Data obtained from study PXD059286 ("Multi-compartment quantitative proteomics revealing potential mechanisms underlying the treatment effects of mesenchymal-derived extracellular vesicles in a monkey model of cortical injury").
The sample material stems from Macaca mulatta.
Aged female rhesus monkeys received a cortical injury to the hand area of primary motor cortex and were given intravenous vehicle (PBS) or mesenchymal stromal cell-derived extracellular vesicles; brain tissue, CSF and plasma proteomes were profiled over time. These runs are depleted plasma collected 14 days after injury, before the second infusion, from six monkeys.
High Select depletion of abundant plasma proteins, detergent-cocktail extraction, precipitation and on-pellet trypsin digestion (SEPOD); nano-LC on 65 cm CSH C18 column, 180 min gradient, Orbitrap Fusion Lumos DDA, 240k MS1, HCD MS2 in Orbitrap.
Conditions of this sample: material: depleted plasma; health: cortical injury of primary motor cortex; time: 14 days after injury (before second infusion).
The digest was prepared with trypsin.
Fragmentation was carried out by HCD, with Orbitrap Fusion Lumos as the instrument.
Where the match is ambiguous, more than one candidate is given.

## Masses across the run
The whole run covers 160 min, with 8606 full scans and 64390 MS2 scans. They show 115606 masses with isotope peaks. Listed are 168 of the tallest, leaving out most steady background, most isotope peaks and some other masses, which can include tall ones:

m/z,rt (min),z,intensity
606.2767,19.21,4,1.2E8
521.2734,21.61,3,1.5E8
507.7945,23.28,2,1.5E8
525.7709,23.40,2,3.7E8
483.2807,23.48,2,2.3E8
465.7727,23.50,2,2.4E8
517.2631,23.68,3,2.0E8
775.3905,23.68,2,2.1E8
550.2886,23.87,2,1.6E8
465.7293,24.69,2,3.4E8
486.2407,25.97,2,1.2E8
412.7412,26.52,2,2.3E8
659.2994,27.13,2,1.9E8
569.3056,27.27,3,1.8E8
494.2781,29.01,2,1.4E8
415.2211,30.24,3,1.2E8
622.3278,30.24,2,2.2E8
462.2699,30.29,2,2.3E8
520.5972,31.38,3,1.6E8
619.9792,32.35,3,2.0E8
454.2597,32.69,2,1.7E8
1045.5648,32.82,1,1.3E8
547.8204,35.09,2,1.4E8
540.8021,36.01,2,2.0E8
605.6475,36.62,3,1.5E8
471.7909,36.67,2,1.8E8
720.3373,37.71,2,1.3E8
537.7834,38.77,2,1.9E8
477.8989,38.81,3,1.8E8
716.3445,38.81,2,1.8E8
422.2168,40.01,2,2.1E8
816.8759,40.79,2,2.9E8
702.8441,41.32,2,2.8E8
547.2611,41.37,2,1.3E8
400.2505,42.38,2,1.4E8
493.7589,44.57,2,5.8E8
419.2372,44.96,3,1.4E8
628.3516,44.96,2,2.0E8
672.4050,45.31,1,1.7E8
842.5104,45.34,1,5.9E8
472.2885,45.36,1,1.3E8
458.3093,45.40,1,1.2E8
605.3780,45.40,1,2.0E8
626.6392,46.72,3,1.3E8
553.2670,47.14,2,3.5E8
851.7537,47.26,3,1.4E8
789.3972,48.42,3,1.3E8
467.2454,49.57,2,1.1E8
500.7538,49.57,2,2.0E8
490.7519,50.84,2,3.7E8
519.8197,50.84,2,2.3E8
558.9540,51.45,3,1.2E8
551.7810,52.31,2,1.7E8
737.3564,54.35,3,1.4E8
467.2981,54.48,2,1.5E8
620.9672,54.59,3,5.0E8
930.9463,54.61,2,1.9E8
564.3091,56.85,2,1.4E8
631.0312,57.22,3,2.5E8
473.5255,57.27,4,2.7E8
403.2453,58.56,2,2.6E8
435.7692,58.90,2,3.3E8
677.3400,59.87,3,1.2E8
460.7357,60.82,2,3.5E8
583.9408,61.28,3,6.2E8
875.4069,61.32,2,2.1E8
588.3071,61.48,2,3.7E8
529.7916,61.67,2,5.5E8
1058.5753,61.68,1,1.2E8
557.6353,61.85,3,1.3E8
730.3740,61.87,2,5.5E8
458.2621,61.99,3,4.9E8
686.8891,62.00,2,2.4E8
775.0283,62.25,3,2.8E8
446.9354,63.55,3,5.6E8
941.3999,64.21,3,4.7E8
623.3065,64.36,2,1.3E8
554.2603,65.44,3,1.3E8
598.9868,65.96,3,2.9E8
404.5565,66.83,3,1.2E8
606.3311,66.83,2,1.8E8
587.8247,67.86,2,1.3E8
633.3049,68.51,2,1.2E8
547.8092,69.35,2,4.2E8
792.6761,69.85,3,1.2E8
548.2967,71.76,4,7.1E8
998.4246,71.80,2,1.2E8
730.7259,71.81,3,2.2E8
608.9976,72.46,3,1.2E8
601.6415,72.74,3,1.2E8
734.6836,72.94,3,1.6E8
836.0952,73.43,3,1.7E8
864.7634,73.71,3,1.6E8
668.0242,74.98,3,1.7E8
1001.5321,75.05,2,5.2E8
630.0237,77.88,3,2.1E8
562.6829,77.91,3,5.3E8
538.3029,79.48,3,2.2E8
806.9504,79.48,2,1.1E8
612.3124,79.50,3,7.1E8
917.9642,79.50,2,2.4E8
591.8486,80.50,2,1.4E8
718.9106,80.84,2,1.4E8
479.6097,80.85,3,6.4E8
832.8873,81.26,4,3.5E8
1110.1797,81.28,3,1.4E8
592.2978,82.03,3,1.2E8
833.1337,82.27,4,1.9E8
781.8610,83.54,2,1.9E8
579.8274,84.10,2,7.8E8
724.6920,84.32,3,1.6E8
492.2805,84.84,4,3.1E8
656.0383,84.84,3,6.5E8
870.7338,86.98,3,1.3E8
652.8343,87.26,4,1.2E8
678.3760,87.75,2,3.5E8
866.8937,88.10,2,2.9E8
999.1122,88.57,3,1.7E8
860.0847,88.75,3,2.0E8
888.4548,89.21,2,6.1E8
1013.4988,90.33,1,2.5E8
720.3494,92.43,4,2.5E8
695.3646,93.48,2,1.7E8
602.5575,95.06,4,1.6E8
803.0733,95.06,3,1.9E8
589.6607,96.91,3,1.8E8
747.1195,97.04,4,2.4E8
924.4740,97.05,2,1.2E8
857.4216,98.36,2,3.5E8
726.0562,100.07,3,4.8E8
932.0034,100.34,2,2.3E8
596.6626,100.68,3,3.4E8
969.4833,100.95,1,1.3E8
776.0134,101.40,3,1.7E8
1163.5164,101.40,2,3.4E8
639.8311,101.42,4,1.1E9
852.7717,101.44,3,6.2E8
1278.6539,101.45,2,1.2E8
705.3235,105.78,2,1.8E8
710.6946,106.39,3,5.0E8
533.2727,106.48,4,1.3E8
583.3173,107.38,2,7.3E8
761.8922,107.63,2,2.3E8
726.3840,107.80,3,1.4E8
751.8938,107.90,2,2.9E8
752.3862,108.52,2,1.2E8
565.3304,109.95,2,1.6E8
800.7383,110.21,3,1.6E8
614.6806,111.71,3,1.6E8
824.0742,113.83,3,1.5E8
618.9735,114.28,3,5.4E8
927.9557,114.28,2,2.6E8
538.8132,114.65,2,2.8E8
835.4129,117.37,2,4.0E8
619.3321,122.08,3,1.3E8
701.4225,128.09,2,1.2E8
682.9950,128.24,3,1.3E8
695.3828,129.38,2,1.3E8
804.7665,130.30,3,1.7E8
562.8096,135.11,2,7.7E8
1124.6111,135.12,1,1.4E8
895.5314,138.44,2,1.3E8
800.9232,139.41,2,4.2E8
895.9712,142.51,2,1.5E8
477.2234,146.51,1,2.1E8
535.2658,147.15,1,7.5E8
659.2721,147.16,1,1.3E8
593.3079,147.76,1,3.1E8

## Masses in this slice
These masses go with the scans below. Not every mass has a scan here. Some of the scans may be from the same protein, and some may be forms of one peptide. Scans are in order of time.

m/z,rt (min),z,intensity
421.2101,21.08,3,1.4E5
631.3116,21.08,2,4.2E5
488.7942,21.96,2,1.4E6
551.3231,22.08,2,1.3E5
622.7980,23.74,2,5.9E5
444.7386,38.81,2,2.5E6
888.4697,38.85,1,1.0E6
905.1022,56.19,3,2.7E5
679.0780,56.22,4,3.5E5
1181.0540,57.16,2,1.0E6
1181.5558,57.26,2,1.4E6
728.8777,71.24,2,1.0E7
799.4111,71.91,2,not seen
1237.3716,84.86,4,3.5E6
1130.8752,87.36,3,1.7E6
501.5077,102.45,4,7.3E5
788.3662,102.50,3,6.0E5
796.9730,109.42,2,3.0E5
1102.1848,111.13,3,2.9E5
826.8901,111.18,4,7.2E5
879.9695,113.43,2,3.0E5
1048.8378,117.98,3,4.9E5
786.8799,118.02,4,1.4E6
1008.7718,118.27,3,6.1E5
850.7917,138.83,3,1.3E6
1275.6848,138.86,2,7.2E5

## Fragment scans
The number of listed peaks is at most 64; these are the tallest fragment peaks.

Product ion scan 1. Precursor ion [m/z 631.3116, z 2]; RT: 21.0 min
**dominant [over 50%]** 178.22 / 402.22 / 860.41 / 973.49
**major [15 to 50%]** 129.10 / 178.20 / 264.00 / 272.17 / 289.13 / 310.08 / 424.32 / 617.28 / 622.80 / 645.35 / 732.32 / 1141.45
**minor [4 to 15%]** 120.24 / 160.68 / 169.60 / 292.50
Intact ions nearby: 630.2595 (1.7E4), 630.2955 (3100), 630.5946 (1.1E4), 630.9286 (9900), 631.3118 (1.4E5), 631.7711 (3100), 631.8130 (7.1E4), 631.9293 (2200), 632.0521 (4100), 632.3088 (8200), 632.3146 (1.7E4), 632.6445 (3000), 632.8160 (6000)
Peak assignments: 272.17: y2; 617.28: y5; 732.32: y6; 860.41: y7; 973.49: y8; 289.13: b2; 402.22: b3; 645.35: b5; 622.80: parent-NH3^2
Best hit: C(cam)KIKDC(cam)GQPR (99%)

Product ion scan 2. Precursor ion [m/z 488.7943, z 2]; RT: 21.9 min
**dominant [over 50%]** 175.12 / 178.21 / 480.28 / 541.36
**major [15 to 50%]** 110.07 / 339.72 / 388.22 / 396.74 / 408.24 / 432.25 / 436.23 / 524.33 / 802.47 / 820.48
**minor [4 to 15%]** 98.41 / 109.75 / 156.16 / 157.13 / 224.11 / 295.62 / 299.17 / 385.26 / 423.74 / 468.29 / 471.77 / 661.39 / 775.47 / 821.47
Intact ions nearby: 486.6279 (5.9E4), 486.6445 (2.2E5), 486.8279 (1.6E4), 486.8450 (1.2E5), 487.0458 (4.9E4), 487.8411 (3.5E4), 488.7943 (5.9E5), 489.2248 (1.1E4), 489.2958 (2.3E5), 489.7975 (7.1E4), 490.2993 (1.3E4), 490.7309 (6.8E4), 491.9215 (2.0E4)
Peak assignments: 175.12: y1; 541.36: y4; 339.72: y5^2; 396.74: y6^2; 432.25: y7^2; 299.17: b3; 436.23: b4; 802.47: b7; 524.33: y4-NH3; 661.39: y5-NH3; 388.22: y6-NH3^2; 423.74: y7-NH3^2; 157.13: a2; 408.24: a4; 480.28: parent-NH3^2; 110.07: H immonium
Best hit: LANHPIRR (98%)

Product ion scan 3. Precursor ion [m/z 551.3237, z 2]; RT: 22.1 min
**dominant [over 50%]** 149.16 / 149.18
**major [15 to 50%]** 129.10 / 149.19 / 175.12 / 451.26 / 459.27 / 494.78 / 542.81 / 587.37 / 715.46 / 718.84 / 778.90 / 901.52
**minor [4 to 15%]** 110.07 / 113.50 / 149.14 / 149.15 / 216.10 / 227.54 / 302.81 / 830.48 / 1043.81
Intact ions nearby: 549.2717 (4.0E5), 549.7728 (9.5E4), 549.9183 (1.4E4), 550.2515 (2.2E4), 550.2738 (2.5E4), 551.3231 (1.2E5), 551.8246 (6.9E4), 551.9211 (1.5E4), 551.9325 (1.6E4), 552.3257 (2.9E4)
Peak assignments: 175.12: y1; 459.27: y4; 587.37: y5; 715.46: y6; 830.48: y7; 901.52: y8; 451.26: y8^2; 494.78: y9^2; 542.81: parent-NH3^2
Best hit: ISADKKNLGR (99%)

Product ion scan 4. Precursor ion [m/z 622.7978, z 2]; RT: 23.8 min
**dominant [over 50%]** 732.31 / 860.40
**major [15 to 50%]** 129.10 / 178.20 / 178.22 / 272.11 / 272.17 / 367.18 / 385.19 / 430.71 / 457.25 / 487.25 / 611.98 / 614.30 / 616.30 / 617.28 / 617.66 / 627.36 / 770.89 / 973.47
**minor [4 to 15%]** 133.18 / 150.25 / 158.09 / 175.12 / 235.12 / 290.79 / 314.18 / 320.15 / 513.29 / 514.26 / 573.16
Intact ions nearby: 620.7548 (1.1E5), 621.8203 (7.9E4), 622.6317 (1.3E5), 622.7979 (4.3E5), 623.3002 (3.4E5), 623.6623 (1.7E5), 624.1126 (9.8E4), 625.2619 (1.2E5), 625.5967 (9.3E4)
Against scan 1, this peptide measures about 17.03 Da lighter. Shared peaks include scan 1's y2, y5, y6 and y7. Moved by the same mass: scan 1's b2 to 272.11, b3 to 385.19.
Peak assignments: 175.12: y1; 272.17: y2; 457.25: y4; 617.28: y5; 732.31: y6; 860.40: y7; 430.71: y7^2; 487.25: y8^2; 272.11: b2; 385.19: b3; 513.29: b4; 158.09: y1-NH3; 367.18: b3-H2O
Best hit: C(pyrocam)KIKDC(cam)GQPR (75%)

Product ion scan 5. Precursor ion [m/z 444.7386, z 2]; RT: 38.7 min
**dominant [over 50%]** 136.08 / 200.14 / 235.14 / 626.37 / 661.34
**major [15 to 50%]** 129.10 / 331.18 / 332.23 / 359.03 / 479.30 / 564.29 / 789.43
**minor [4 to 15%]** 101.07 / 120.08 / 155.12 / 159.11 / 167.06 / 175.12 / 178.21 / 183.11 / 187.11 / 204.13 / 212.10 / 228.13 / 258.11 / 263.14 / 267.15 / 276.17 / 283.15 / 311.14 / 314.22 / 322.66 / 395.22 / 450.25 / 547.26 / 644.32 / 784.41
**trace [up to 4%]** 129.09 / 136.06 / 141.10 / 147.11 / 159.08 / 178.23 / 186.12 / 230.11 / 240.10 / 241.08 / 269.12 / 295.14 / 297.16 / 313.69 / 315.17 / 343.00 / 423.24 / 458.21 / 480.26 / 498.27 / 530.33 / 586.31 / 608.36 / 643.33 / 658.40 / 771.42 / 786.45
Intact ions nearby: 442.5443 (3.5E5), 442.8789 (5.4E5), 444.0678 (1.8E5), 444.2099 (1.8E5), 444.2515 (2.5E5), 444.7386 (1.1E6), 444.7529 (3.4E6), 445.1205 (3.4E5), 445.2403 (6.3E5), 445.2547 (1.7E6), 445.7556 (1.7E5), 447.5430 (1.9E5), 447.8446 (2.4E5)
Peak assignments: 175.12: y1; 450.25: y4; 564.29: y5; 661.34: y6; 331.18: y6^2; 228.13: b2; 547.26: y5-NH3; 644.32: y6-NH3; 322.66: y6-NH3^2; 200.14: a2; 269.12: internal-PNG; 120.08: F immonium
Best hit: NLPNGAFR (90%)
Likely also present: VYFFKGK/2 at m/z 444.75, with 147.11: y1; 204.13: y2; 263.14: b2; 332.23: y3; 479.30: y4; 626.37: y5; 789.43: y6

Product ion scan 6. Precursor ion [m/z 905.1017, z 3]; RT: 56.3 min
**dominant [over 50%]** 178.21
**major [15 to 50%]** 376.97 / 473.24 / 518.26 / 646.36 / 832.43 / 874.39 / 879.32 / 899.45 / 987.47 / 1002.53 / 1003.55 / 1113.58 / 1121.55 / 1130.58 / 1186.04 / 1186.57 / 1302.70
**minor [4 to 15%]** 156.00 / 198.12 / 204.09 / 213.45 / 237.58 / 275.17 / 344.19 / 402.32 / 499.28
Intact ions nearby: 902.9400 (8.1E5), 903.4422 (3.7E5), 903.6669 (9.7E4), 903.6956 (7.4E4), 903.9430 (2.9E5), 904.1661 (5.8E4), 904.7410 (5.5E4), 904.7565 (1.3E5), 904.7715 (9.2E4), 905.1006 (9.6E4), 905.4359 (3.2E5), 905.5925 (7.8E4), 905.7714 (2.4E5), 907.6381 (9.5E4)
Peak assignments: 275.17: y2; 518.26: y4; 646.36: y5; 832.43: y6; 1002.53: y8; 1130.58: y9; 1302.70: y11; 344.19: b4; 473.24: b5; 874.39: b9; 987.47: b10; 1113.58: y9-NH3
Best hit: AGSKESEQGLYTC(cam)TAQGIWKNEQK (90%)

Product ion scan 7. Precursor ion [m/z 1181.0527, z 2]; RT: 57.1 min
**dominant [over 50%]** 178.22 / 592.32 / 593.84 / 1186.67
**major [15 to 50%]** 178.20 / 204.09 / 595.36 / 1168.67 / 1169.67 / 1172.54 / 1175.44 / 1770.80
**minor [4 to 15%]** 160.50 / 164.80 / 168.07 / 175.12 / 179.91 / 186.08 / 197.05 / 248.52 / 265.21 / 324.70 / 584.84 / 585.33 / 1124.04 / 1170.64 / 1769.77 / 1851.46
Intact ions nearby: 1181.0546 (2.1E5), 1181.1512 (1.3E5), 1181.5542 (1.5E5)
Peak assignments: 175.12: y1; 592.32: y5; 1186.67: y10; 593.84: y10^2; 1175.44: b10; 1769.77: b15; 1168.67: y10-H2O; 1169.67: y10-NH3; 584.84: y10-H2O^2; 585.33: y10-NH3^2; 1172.54: parent-NH3^2; 595.36: internal-PRLID
Best hit: DTEDQEDQVDPRLIDGKMTR (60%)

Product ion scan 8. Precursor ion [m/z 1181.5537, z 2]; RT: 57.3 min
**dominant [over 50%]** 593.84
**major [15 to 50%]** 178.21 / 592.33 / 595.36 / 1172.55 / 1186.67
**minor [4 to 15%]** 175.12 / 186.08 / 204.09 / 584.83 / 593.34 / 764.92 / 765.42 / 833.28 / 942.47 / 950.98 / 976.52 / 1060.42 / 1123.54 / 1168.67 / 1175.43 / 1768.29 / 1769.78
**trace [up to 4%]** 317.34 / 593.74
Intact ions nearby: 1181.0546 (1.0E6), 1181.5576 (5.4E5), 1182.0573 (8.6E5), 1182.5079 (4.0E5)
Peak assignments: 175.12: y1; 592.33: y5; 1186.67: y10; 593.84: y10^2; 764.92: y13^2; 950.98: y16^2; 1123.54: y19^2; 833.28: b7; 1060.42: b9; 1175.43: b10; 1769.78: b15; 1168.67: y10-H2O; 584.83: y10-H2O^2; 942.47: y16-NH3^2; 1172.55: parent-NH3^2; 595.36: internal-PRLID; 765.42: y13^2 iso1
Best hit: DTEDQEDQVDPRLIDGKMTR isolated at M+1 (90%)

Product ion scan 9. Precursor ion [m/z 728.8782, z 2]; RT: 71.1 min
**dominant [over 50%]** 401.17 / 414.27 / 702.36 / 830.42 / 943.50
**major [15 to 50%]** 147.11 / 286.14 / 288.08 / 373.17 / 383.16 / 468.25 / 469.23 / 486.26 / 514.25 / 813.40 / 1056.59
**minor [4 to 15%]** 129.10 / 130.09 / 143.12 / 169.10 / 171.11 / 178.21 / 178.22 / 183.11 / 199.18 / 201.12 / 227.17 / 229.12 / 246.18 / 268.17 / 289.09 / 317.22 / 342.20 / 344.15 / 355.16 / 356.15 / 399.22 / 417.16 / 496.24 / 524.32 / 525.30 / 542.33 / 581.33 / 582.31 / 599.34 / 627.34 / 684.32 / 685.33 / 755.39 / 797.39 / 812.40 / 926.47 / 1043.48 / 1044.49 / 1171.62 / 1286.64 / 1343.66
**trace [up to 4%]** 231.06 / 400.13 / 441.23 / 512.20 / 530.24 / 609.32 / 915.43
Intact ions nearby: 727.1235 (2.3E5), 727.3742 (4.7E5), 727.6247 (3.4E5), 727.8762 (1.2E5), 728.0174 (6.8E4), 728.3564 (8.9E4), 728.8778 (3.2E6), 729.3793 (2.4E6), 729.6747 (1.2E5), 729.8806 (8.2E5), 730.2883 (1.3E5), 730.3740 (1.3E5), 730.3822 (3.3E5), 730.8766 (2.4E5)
Peak assignments: 147.11: y1; 246.18: y2; 317.22: y3; 414.27: y4; 542.33: y5; 702.36: y6; 830.42: y7; 943.50: y8; 1056.59: y9; 1171.62: y10; 1286.64: y11; 1343.66: y12; 171.11: b2; 286.14: b3; 401.17: b4; 514.25: b5; 627.34: b6; 755.39: b7; 915.43: b8; 1043.48: b9; 129.10: y1-H2O; 130.09: y1-NH3; 525.30: y5-NH3; 685.33: y6-NH3; 813.40: y7-NH3; 926.47: y8-NH3; 383.16: b4-H2O; 496.24: b5-H2O; 609.32: b6-H2O; 143.12: a2; 373.17: a4; 486.26: a5; 599.34: a6; 169.10: internal-PA; 199.18: internal-LL-CO; 201.12: internal-DL-CO; 227.17: internal-LL; 229.12: internal-DL; 231.06: internal-DD; 268.17: internal-PAV; 288.08: internal-GDD; 289.09: internal-QC(cam); 342.20: internal-DLL; 344.15: internal-DDL; 417.16: internal-QC(cam)Q; 530.24: internal-LQC(cam)Q; 1044.49: b9 iso1
Best hit: LGDDLLQC(cam)QPAVK (99%)

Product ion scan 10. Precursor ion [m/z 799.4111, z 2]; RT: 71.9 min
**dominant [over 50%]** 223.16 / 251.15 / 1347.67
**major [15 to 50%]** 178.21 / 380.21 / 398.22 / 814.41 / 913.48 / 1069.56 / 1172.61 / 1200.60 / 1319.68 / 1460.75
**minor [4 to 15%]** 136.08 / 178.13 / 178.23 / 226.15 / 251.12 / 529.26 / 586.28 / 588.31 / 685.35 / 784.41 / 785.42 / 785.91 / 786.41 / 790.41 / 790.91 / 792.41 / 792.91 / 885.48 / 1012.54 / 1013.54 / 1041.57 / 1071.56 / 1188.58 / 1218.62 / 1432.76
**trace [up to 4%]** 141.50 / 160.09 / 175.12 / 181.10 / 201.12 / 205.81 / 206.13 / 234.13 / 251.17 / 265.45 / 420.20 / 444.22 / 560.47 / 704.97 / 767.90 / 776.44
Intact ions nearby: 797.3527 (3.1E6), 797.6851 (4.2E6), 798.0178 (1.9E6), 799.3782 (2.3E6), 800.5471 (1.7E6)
Peak assignments: 175.12: y1; 1071.56: y8; 1200.60: y9; 1347.67: y10; 1460.75: y11; 251.15: b2; 398.22: b3; 380.21: b3-H2O; 223.16: a2; 790.41: parent-H2O^2; 790.91: parent-NH3^2
Best hit: HIFEEC(cam)IKKTLR with an aluminium ion in place of three protons (+23.958 Da) (unlocalised) (40%)

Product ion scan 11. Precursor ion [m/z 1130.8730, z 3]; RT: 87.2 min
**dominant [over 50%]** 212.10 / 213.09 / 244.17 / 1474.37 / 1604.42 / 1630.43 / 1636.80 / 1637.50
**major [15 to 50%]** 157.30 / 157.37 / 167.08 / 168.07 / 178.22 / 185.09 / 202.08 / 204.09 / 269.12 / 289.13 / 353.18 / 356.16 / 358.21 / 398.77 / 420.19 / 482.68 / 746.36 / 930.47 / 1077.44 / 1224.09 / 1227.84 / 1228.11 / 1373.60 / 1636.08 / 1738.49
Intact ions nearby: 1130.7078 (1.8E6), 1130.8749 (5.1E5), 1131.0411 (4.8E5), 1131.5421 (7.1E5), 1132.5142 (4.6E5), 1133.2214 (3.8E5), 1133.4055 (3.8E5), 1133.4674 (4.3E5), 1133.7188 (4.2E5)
Peak assignments: nothing assigned
Best hit: unassigned

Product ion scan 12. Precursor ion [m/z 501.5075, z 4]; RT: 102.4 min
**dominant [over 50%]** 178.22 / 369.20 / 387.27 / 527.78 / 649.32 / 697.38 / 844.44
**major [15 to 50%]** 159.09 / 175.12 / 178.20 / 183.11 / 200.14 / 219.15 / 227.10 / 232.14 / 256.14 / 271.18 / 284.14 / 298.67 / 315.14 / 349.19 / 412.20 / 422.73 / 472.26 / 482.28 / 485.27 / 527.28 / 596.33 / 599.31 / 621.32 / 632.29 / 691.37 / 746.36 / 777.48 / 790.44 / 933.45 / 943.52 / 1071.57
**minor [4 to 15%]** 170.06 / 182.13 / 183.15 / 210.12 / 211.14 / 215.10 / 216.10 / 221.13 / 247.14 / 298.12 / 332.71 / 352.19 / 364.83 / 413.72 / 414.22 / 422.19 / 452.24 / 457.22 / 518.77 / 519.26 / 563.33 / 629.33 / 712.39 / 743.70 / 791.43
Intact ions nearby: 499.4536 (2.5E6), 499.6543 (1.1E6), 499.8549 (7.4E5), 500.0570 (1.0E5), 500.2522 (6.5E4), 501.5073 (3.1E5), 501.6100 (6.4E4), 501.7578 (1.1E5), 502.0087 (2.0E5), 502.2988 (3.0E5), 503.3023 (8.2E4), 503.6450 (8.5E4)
Peak assignments: 175.12: y1; 232.14: y2; 369.20: y3; 482.28: y4; 596.33: y5; 298.67: y5^2; 697.38: y6; 349.19: y6^2; 844.44: y7; 422.73: y7^2; 943.52: y8; 472.26: y8^2; 1071.57: y9; 629.33: y10^2; 452.24: y11^3; 200.14: b2; 649.32: b6; 746.36: b7; 413.72: y7-H2O^2; 414.22: y7-NH3^2; 527.28: y9-H2O^2; 527.78: y9-NH3^2; 182.13: b2-H2O; 183.11: b2-NH3; 632.29: b6-NH3; 621.32: a6; 216.10: internal-TN; 219.15: internal-VF-CO; 247.14: internal-VF; 256.14: internal-PW-CO; 284.14: internal-PW; 315.14: internal-WQ; 412.20: internal-PWQ; 159.09: W immonium
Best hit: AKMGNFPWQVFTNIHGR (99%)

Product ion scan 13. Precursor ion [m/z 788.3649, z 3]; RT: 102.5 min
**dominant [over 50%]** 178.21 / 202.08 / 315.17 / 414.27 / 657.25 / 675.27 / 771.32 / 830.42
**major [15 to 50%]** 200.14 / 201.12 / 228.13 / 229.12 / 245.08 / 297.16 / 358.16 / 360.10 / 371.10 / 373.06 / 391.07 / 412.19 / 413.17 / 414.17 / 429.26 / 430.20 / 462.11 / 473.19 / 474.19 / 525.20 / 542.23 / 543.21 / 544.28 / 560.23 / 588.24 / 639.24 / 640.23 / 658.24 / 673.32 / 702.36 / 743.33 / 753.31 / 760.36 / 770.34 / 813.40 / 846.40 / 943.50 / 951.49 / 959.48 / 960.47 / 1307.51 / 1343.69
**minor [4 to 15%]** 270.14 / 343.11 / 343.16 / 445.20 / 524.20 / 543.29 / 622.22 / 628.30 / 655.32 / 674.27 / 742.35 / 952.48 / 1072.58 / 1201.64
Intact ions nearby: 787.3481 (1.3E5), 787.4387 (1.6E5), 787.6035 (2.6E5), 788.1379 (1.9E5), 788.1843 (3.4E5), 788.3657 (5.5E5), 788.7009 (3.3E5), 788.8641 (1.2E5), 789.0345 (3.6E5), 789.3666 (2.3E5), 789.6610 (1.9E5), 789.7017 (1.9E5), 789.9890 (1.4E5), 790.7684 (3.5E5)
Peak assignments: 414.27: y4; 702.36: y6; 830.42: y7; 943.50: y8; 951.49: y17^2; 391.07: b3; 462.11: b4; 1307.51: b12; 813.40: y7-NH3; 373.06: b3-H2O; 588.24: b11-NH3^2; 297.16: internal-QPA
Best hit: C(pyrocam)SC(cam)APGYKLGDDLLQC(cam)QPAVK (40%)

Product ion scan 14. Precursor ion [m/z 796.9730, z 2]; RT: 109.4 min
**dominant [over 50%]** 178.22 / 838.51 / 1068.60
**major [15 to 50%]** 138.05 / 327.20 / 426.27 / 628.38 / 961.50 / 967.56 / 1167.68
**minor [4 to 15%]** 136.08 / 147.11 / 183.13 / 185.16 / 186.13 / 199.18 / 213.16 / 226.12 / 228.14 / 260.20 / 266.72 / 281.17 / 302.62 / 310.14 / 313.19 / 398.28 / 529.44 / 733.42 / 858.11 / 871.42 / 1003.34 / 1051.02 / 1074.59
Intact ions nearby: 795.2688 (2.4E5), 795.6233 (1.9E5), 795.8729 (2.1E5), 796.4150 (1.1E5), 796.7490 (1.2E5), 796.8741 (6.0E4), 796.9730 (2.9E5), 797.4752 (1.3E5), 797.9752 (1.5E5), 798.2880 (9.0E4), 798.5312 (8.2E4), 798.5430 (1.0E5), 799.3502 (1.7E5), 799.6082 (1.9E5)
Peak assignments: 628.38: y6; 838.51: y8; 967.56: y9; 1068.60: y10; 1167.68: y11; 213.16: b2; 327.20: b3; 426.27: b4; 185.16: a2; 398.28: a4; 228.14: internal-IN; 313.19: internal-NVV
Best hit: VINVVTEPIPVSGLR (99%)

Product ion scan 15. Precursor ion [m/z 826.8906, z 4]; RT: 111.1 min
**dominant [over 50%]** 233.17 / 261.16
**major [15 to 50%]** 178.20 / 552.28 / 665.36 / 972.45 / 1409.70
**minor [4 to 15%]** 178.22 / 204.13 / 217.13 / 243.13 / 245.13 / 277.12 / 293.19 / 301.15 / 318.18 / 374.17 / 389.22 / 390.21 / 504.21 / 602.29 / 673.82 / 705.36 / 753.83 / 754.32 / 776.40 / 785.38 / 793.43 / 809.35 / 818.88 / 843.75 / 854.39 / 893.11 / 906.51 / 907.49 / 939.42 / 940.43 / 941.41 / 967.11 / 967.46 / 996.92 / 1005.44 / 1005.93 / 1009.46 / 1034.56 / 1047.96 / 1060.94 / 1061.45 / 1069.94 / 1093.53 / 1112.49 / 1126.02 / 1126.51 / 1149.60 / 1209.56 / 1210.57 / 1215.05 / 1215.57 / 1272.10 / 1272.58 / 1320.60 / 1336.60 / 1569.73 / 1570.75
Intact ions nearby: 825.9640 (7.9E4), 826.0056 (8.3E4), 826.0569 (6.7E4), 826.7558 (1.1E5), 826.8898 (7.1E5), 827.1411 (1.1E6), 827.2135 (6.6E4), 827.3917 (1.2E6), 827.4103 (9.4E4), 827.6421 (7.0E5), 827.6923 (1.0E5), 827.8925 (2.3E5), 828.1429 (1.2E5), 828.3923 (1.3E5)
Peak assignments: 204.13: y2; 318.18: y3; 389.22: y4; 552.28: y5; 665.36: y6; 793.43: y7; 906.51: y8; 1034.56: y9; 1149.60: y10; 1409.70: y12; 705.36: y12^2; 1569.73: y13; 785.38: y13^2; 967.46: y16^2; 1215.05: y20^2; 972.45: y24^3; 261.16: b2; 390.21: b3; 1320.60: b21^2; 301.15: y3-NH3; 776.40: y7-NH3; 1570.75: y26-NH3^2; 939.42: b15-H2O^2; 233.17: a2; 217.13: internal-PF-CO; 243.13: internal-LE; 245.13: internal-PF; 277.12: internal-FE; 374.17: internal-EPF; 504.21: internal-PYDQ; 602.29: internal-PFEID
Best hit: FLEPFEIDDHQQVHC(cam)PYDQLQIYANGK (99%)

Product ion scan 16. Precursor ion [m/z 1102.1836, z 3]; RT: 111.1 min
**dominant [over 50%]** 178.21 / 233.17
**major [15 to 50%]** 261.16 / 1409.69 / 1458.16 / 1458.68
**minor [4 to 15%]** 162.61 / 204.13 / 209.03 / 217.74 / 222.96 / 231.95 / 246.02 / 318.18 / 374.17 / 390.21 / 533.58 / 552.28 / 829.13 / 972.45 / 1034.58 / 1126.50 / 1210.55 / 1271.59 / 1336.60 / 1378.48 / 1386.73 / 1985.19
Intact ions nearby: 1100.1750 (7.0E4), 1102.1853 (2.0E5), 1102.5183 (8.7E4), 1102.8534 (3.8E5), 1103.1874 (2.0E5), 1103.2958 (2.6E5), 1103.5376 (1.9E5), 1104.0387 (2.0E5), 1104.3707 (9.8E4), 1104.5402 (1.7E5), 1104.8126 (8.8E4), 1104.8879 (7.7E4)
The same neutral mass as scan 15, at another charge and at about the same time. Shared peaks include scan 15's b2, b3, y2, y3, y5, y9, y12 and y24^3.
Peak assignments: 204.13: y2; 318.18: y3; 552.28: y5; 1034.58: y9; 1409.69: y12; 1271.59: y21^2; 1458.16: y24^2; 972.45: y24^3; 261.16: b2; 390.21: b3; 1458.68: b23^2; 233.17: a2; 374.17: internal-EPF
Best hit: FLEPFEIDDHQQVHC(cam)PYDQLQIYANGK (90%)

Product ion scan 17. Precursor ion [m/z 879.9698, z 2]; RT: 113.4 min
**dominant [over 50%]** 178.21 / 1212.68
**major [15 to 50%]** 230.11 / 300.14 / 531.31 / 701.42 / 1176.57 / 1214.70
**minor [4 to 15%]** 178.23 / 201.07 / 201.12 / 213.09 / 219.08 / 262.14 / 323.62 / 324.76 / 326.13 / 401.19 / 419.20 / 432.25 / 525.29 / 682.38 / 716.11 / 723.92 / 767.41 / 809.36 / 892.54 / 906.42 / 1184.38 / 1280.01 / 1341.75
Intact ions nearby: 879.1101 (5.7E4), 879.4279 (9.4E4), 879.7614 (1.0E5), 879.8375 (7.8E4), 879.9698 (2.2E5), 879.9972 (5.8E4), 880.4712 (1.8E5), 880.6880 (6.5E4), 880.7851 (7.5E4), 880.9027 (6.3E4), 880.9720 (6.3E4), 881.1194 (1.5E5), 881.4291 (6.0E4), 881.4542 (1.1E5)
Peak assignments: 262.14: y2; 432.25: y4; 531.31: y5; 701.42: y7; 1212.68: y12; 219.08: b2; 419.20: b4; 201.07: b2-H2O; 300.14: b3-H2O; 401.19: b4-H2O; 201.12: internal-VT; 213.09: internal-PD; 230.11: internal-TQ
Best hit: MSVTQPDSIVGIVAVDK (90%)

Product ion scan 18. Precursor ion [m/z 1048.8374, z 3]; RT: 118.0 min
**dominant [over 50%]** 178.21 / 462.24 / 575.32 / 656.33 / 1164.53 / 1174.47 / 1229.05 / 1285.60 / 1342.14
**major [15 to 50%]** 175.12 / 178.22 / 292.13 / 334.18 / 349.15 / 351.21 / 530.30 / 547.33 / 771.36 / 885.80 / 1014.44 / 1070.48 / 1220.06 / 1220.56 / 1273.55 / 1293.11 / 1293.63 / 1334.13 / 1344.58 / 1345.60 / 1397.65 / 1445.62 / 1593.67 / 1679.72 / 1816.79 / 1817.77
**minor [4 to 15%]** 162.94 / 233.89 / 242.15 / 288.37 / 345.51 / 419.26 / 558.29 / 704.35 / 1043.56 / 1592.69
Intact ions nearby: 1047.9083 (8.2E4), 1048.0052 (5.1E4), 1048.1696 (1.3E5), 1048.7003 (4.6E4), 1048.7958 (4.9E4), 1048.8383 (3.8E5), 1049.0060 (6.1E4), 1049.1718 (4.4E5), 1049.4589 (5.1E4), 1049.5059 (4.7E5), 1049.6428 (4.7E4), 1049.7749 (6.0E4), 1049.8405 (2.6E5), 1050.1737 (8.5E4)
Peak assignments: 175.12: y1; 656.33: y5; 771.36: y6; 1014.44: y8; 1174.47: y9; 1273.55: y10; 1344.58: y11; 1445.62: y12; 1592.69: y13; 1679.72: y14; 1816.79: y15; 1164.53: y20^2; 1229.05: y21^2; 1285.60: y22^2; 1342.14: y23^2; 334.18: b3; 462.24: b4; 575.32: b5; 1070.48: y18-NH3^2; 1220.06: y21-H2O^2; 1220.56: y21-NH3^2; 1397.65: y24-NH3^2; 558.29: b5-NH3; 547.33: a5; 242.15: internal-QL; 292.13: internal-YQ; 349.15: internal-GYQ
Best hit: LGYQLIEGNQVLHSFTAVC(cam)QDDGTWHR (99%)

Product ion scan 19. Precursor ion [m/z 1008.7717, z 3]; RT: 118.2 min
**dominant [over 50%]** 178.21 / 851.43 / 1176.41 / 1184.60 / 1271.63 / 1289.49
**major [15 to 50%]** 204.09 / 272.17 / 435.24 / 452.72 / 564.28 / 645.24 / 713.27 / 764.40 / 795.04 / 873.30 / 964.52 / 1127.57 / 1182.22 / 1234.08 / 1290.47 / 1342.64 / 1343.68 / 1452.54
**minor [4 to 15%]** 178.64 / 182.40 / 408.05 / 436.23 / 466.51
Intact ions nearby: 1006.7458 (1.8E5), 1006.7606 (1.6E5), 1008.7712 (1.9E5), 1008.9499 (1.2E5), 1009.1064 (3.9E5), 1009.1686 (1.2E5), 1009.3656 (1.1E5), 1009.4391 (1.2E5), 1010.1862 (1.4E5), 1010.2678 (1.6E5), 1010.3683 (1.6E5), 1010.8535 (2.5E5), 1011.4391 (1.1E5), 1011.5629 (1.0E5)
Peak assignments: 272.17: y2; 435.24: y3; 564.28: y4; 764.40: y6; 851.43: y7; 964.52: y8; 1127.57: y9; 1184.60: y10; 1271.63: y11; 1342.64: y12; 713.27: b6; 873.30: b7; 1176.41: b10; 1289.49: b11; 645.24: b11^2; 1452.54: b12
Best hit: HSC(cam)QAEC(cam)SSELYTEASGYISSLEYPR (99%)

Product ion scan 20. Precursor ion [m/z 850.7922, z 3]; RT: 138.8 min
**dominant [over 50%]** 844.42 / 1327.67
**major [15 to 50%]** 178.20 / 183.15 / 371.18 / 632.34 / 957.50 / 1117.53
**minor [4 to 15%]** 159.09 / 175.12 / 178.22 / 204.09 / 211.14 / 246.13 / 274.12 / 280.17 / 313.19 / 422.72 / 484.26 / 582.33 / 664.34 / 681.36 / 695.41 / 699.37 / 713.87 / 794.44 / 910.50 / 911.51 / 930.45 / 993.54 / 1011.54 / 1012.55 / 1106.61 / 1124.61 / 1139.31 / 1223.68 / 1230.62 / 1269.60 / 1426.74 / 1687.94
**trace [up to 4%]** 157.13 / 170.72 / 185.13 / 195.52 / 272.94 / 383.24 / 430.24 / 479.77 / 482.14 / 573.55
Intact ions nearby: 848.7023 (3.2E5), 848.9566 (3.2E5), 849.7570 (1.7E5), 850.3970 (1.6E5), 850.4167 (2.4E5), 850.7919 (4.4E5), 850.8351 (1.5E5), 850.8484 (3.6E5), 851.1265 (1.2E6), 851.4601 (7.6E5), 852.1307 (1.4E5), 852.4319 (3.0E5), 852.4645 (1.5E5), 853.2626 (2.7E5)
Peak assignments: 175.12: y1; 632.34: y6; 844.42: y8; 422.72: y8^2; 957.50: y9; 1117.53: y10; 1230.62: y11; 1327.67: y12; 664.34: y12^2; 1426.74: y13; 713.87: y13^2; 185.13: b2; 313.19: b3; 582.33: b6; 695.41: b7; 910.50: b9; 1011.54: b10; 993.54: b10-H2O; 1106.61: b11-H2O; 157.13: a2; 183.15: internal-PI-CO; 211.14: internal-PI; 246.13: internal-IC(cam)-CO; 274.12: internal-IC(cam); 371.18: internal-PIC(cam); 484.26: internal-PIC(cam)L
Best hit: LAQPATLSQTIVPIC(cam)LPDSGLAER (99%)

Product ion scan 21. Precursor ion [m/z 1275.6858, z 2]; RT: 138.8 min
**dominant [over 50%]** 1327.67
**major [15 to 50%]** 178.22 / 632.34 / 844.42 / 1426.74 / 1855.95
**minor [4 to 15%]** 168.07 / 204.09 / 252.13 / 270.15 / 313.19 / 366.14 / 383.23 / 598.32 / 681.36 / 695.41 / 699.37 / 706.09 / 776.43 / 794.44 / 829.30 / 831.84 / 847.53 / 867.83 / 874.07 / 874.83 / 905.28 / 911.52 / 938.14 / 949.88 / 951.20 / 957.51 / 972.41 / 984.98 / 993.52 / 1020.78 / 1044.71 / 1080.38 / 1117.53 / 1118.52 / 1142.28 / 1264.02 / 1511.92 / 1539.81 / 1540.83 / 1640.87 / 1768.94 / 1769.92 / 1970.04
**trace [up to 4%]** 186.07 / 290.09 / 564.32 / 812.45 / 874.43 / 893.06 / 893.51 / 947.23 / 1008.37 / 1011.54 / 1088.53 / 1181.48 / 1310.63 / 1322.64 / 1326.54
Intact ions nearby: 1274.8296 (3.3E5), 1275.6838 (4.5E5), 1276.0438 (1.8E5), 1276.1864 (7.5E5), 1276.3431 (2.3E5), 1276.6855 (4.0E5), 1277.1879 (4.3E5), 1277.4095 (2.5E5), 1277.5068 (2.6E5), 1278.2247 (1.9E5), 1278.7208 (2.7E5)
Same neutral mass as scan 20, at another charge and at about the same time. Recurring here: scan 20's b7, b10, y6, y8, y9, y10, y12 and y13.
Peak assignments: 632.34: y6; 844.42: y8; 957.51: y9; 1117.53: y10; 1327.67: y12; 1426.74: y13; 1539.81: y14; 1640.87: y15; 1768.94: y16; 1855.95: y17; 313.19: b3; 695.41: b7; 1011.54: b10; 1310.63: y12-NH3; 564.32: b6-H2O; 252.13: internal-PAT-H2O; 270.15: internal-PAT; 383.23: internal-PATL; 598.32: internal-PATLSQ
Best hit: LAQPATLSQTIVPIC(cam)LPDSGLAER (90%)

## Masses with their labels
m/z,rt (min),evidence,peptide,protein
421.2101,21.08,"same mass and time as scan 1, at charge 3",C(cam)KIKDC(cam)GQPR,C1R
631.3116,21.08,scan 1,C(cam)KIKDC(cam)GQPR,C1R
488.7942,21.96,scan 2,LANHPIRR,C1R
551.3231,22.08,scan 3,ISADKKNLGR,C1R
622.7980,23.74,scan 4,C(pyrocam)KIKDC(cam)GQPR (uncertain),"C1R, if the peptide is right"
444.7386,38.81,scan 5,NLPNGAFR,C1R
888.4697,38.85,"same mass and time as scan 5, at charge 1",NLPNGAFR,C1R
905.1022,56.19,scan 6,AGSKESEQGLYTC(cam)TAQGIWKNEQK,C1R
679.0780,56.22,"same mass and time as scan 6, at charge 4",AGSKESEQGLYTC(cam)TAQGIWKNEQK,C1R
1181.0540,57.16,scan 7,DTEDQEDQVDPRLIDGKMTR (uncertain),"PROC, if the peptide is right"
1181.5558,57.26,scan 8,DTEDQEDQVDPRLIDGKMTR isolated at M+1,PROC
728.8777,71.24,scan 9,LGDDLLQC(cam)QPAVK,PROC
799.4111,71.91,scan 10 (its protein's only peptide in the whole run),"HIFEEC(cam)IKKTLR and an aluminium ion in place of three protons (+23.958 Da), position not fixed by the fragments (only a guess)","Multidrug resistance-associated protein 8 (G7NP93), if the peptide is right (rests on one peptide)"
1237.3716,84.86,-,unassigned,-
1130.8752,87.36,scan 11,unassigned,-
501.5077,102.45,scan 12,AKMGNFPWQVFTNIHGR,C1R
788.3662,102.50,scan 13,C(pyrocam)SC(cam)APGYKLGDDLLQC(cam)QPAVK (only a guess),"PROC, if the peptide is right"
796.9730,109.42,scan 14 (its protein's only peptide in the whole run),VINVVTEPIPVSGLR,PTPRJ (rests on one peptide)
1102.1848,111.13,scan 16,FLEPFEIDDHQQVHC(cam)PYDQLQIYANGK,C1R
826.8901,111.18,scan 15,FLEPFEIDDHQQVHC(cam)PYDQLQIYANGK,C1R
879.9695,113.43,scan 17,MSVTQPDSIVGIVAVDK,CD109 antigen (G7MPR0)
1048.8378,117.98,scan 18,LGYQLIEGNQVLHSFTAVC(cam)QDDGTWHR,C1R
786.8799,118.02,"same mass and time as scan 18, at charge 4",LGYQLIEGNQVLHSFTAVC(cam)QDDGTWHR,C1R
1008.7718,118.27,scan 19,HSC(cam)QAEC(cam)SSELYTEASGYISSLEYPR,C1R
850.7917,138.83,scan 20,LAQPATLSQTIVPIC(cam)LPDSGLAER,PROC
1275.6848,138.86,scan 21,LAQPATLSQTIVPIC(cam)LPDSGLAER,PROC

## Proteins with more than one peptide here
- Scans 1, 2, 3, 5, 6, 12, 15, 16, 18 and 19: 9 peptides of Complement C1r subcomponent (C1R, F7DNJ5). These scans cover residues 81-90, 190-215, 239-265, 343-369, 374-391, 420-443, 473-489 and 535-542 of its 708 residues. Scan 4 may belong here too.
- Scans 8, 9, 20 and 21: 3 peptides of Vitamin K-dependent protein C (PROC, A0A1D5QSH6). These scans cover residues 189-201, 222-241 and 327-350 of its 483 residues. Scans 7 and 13 may belong here too.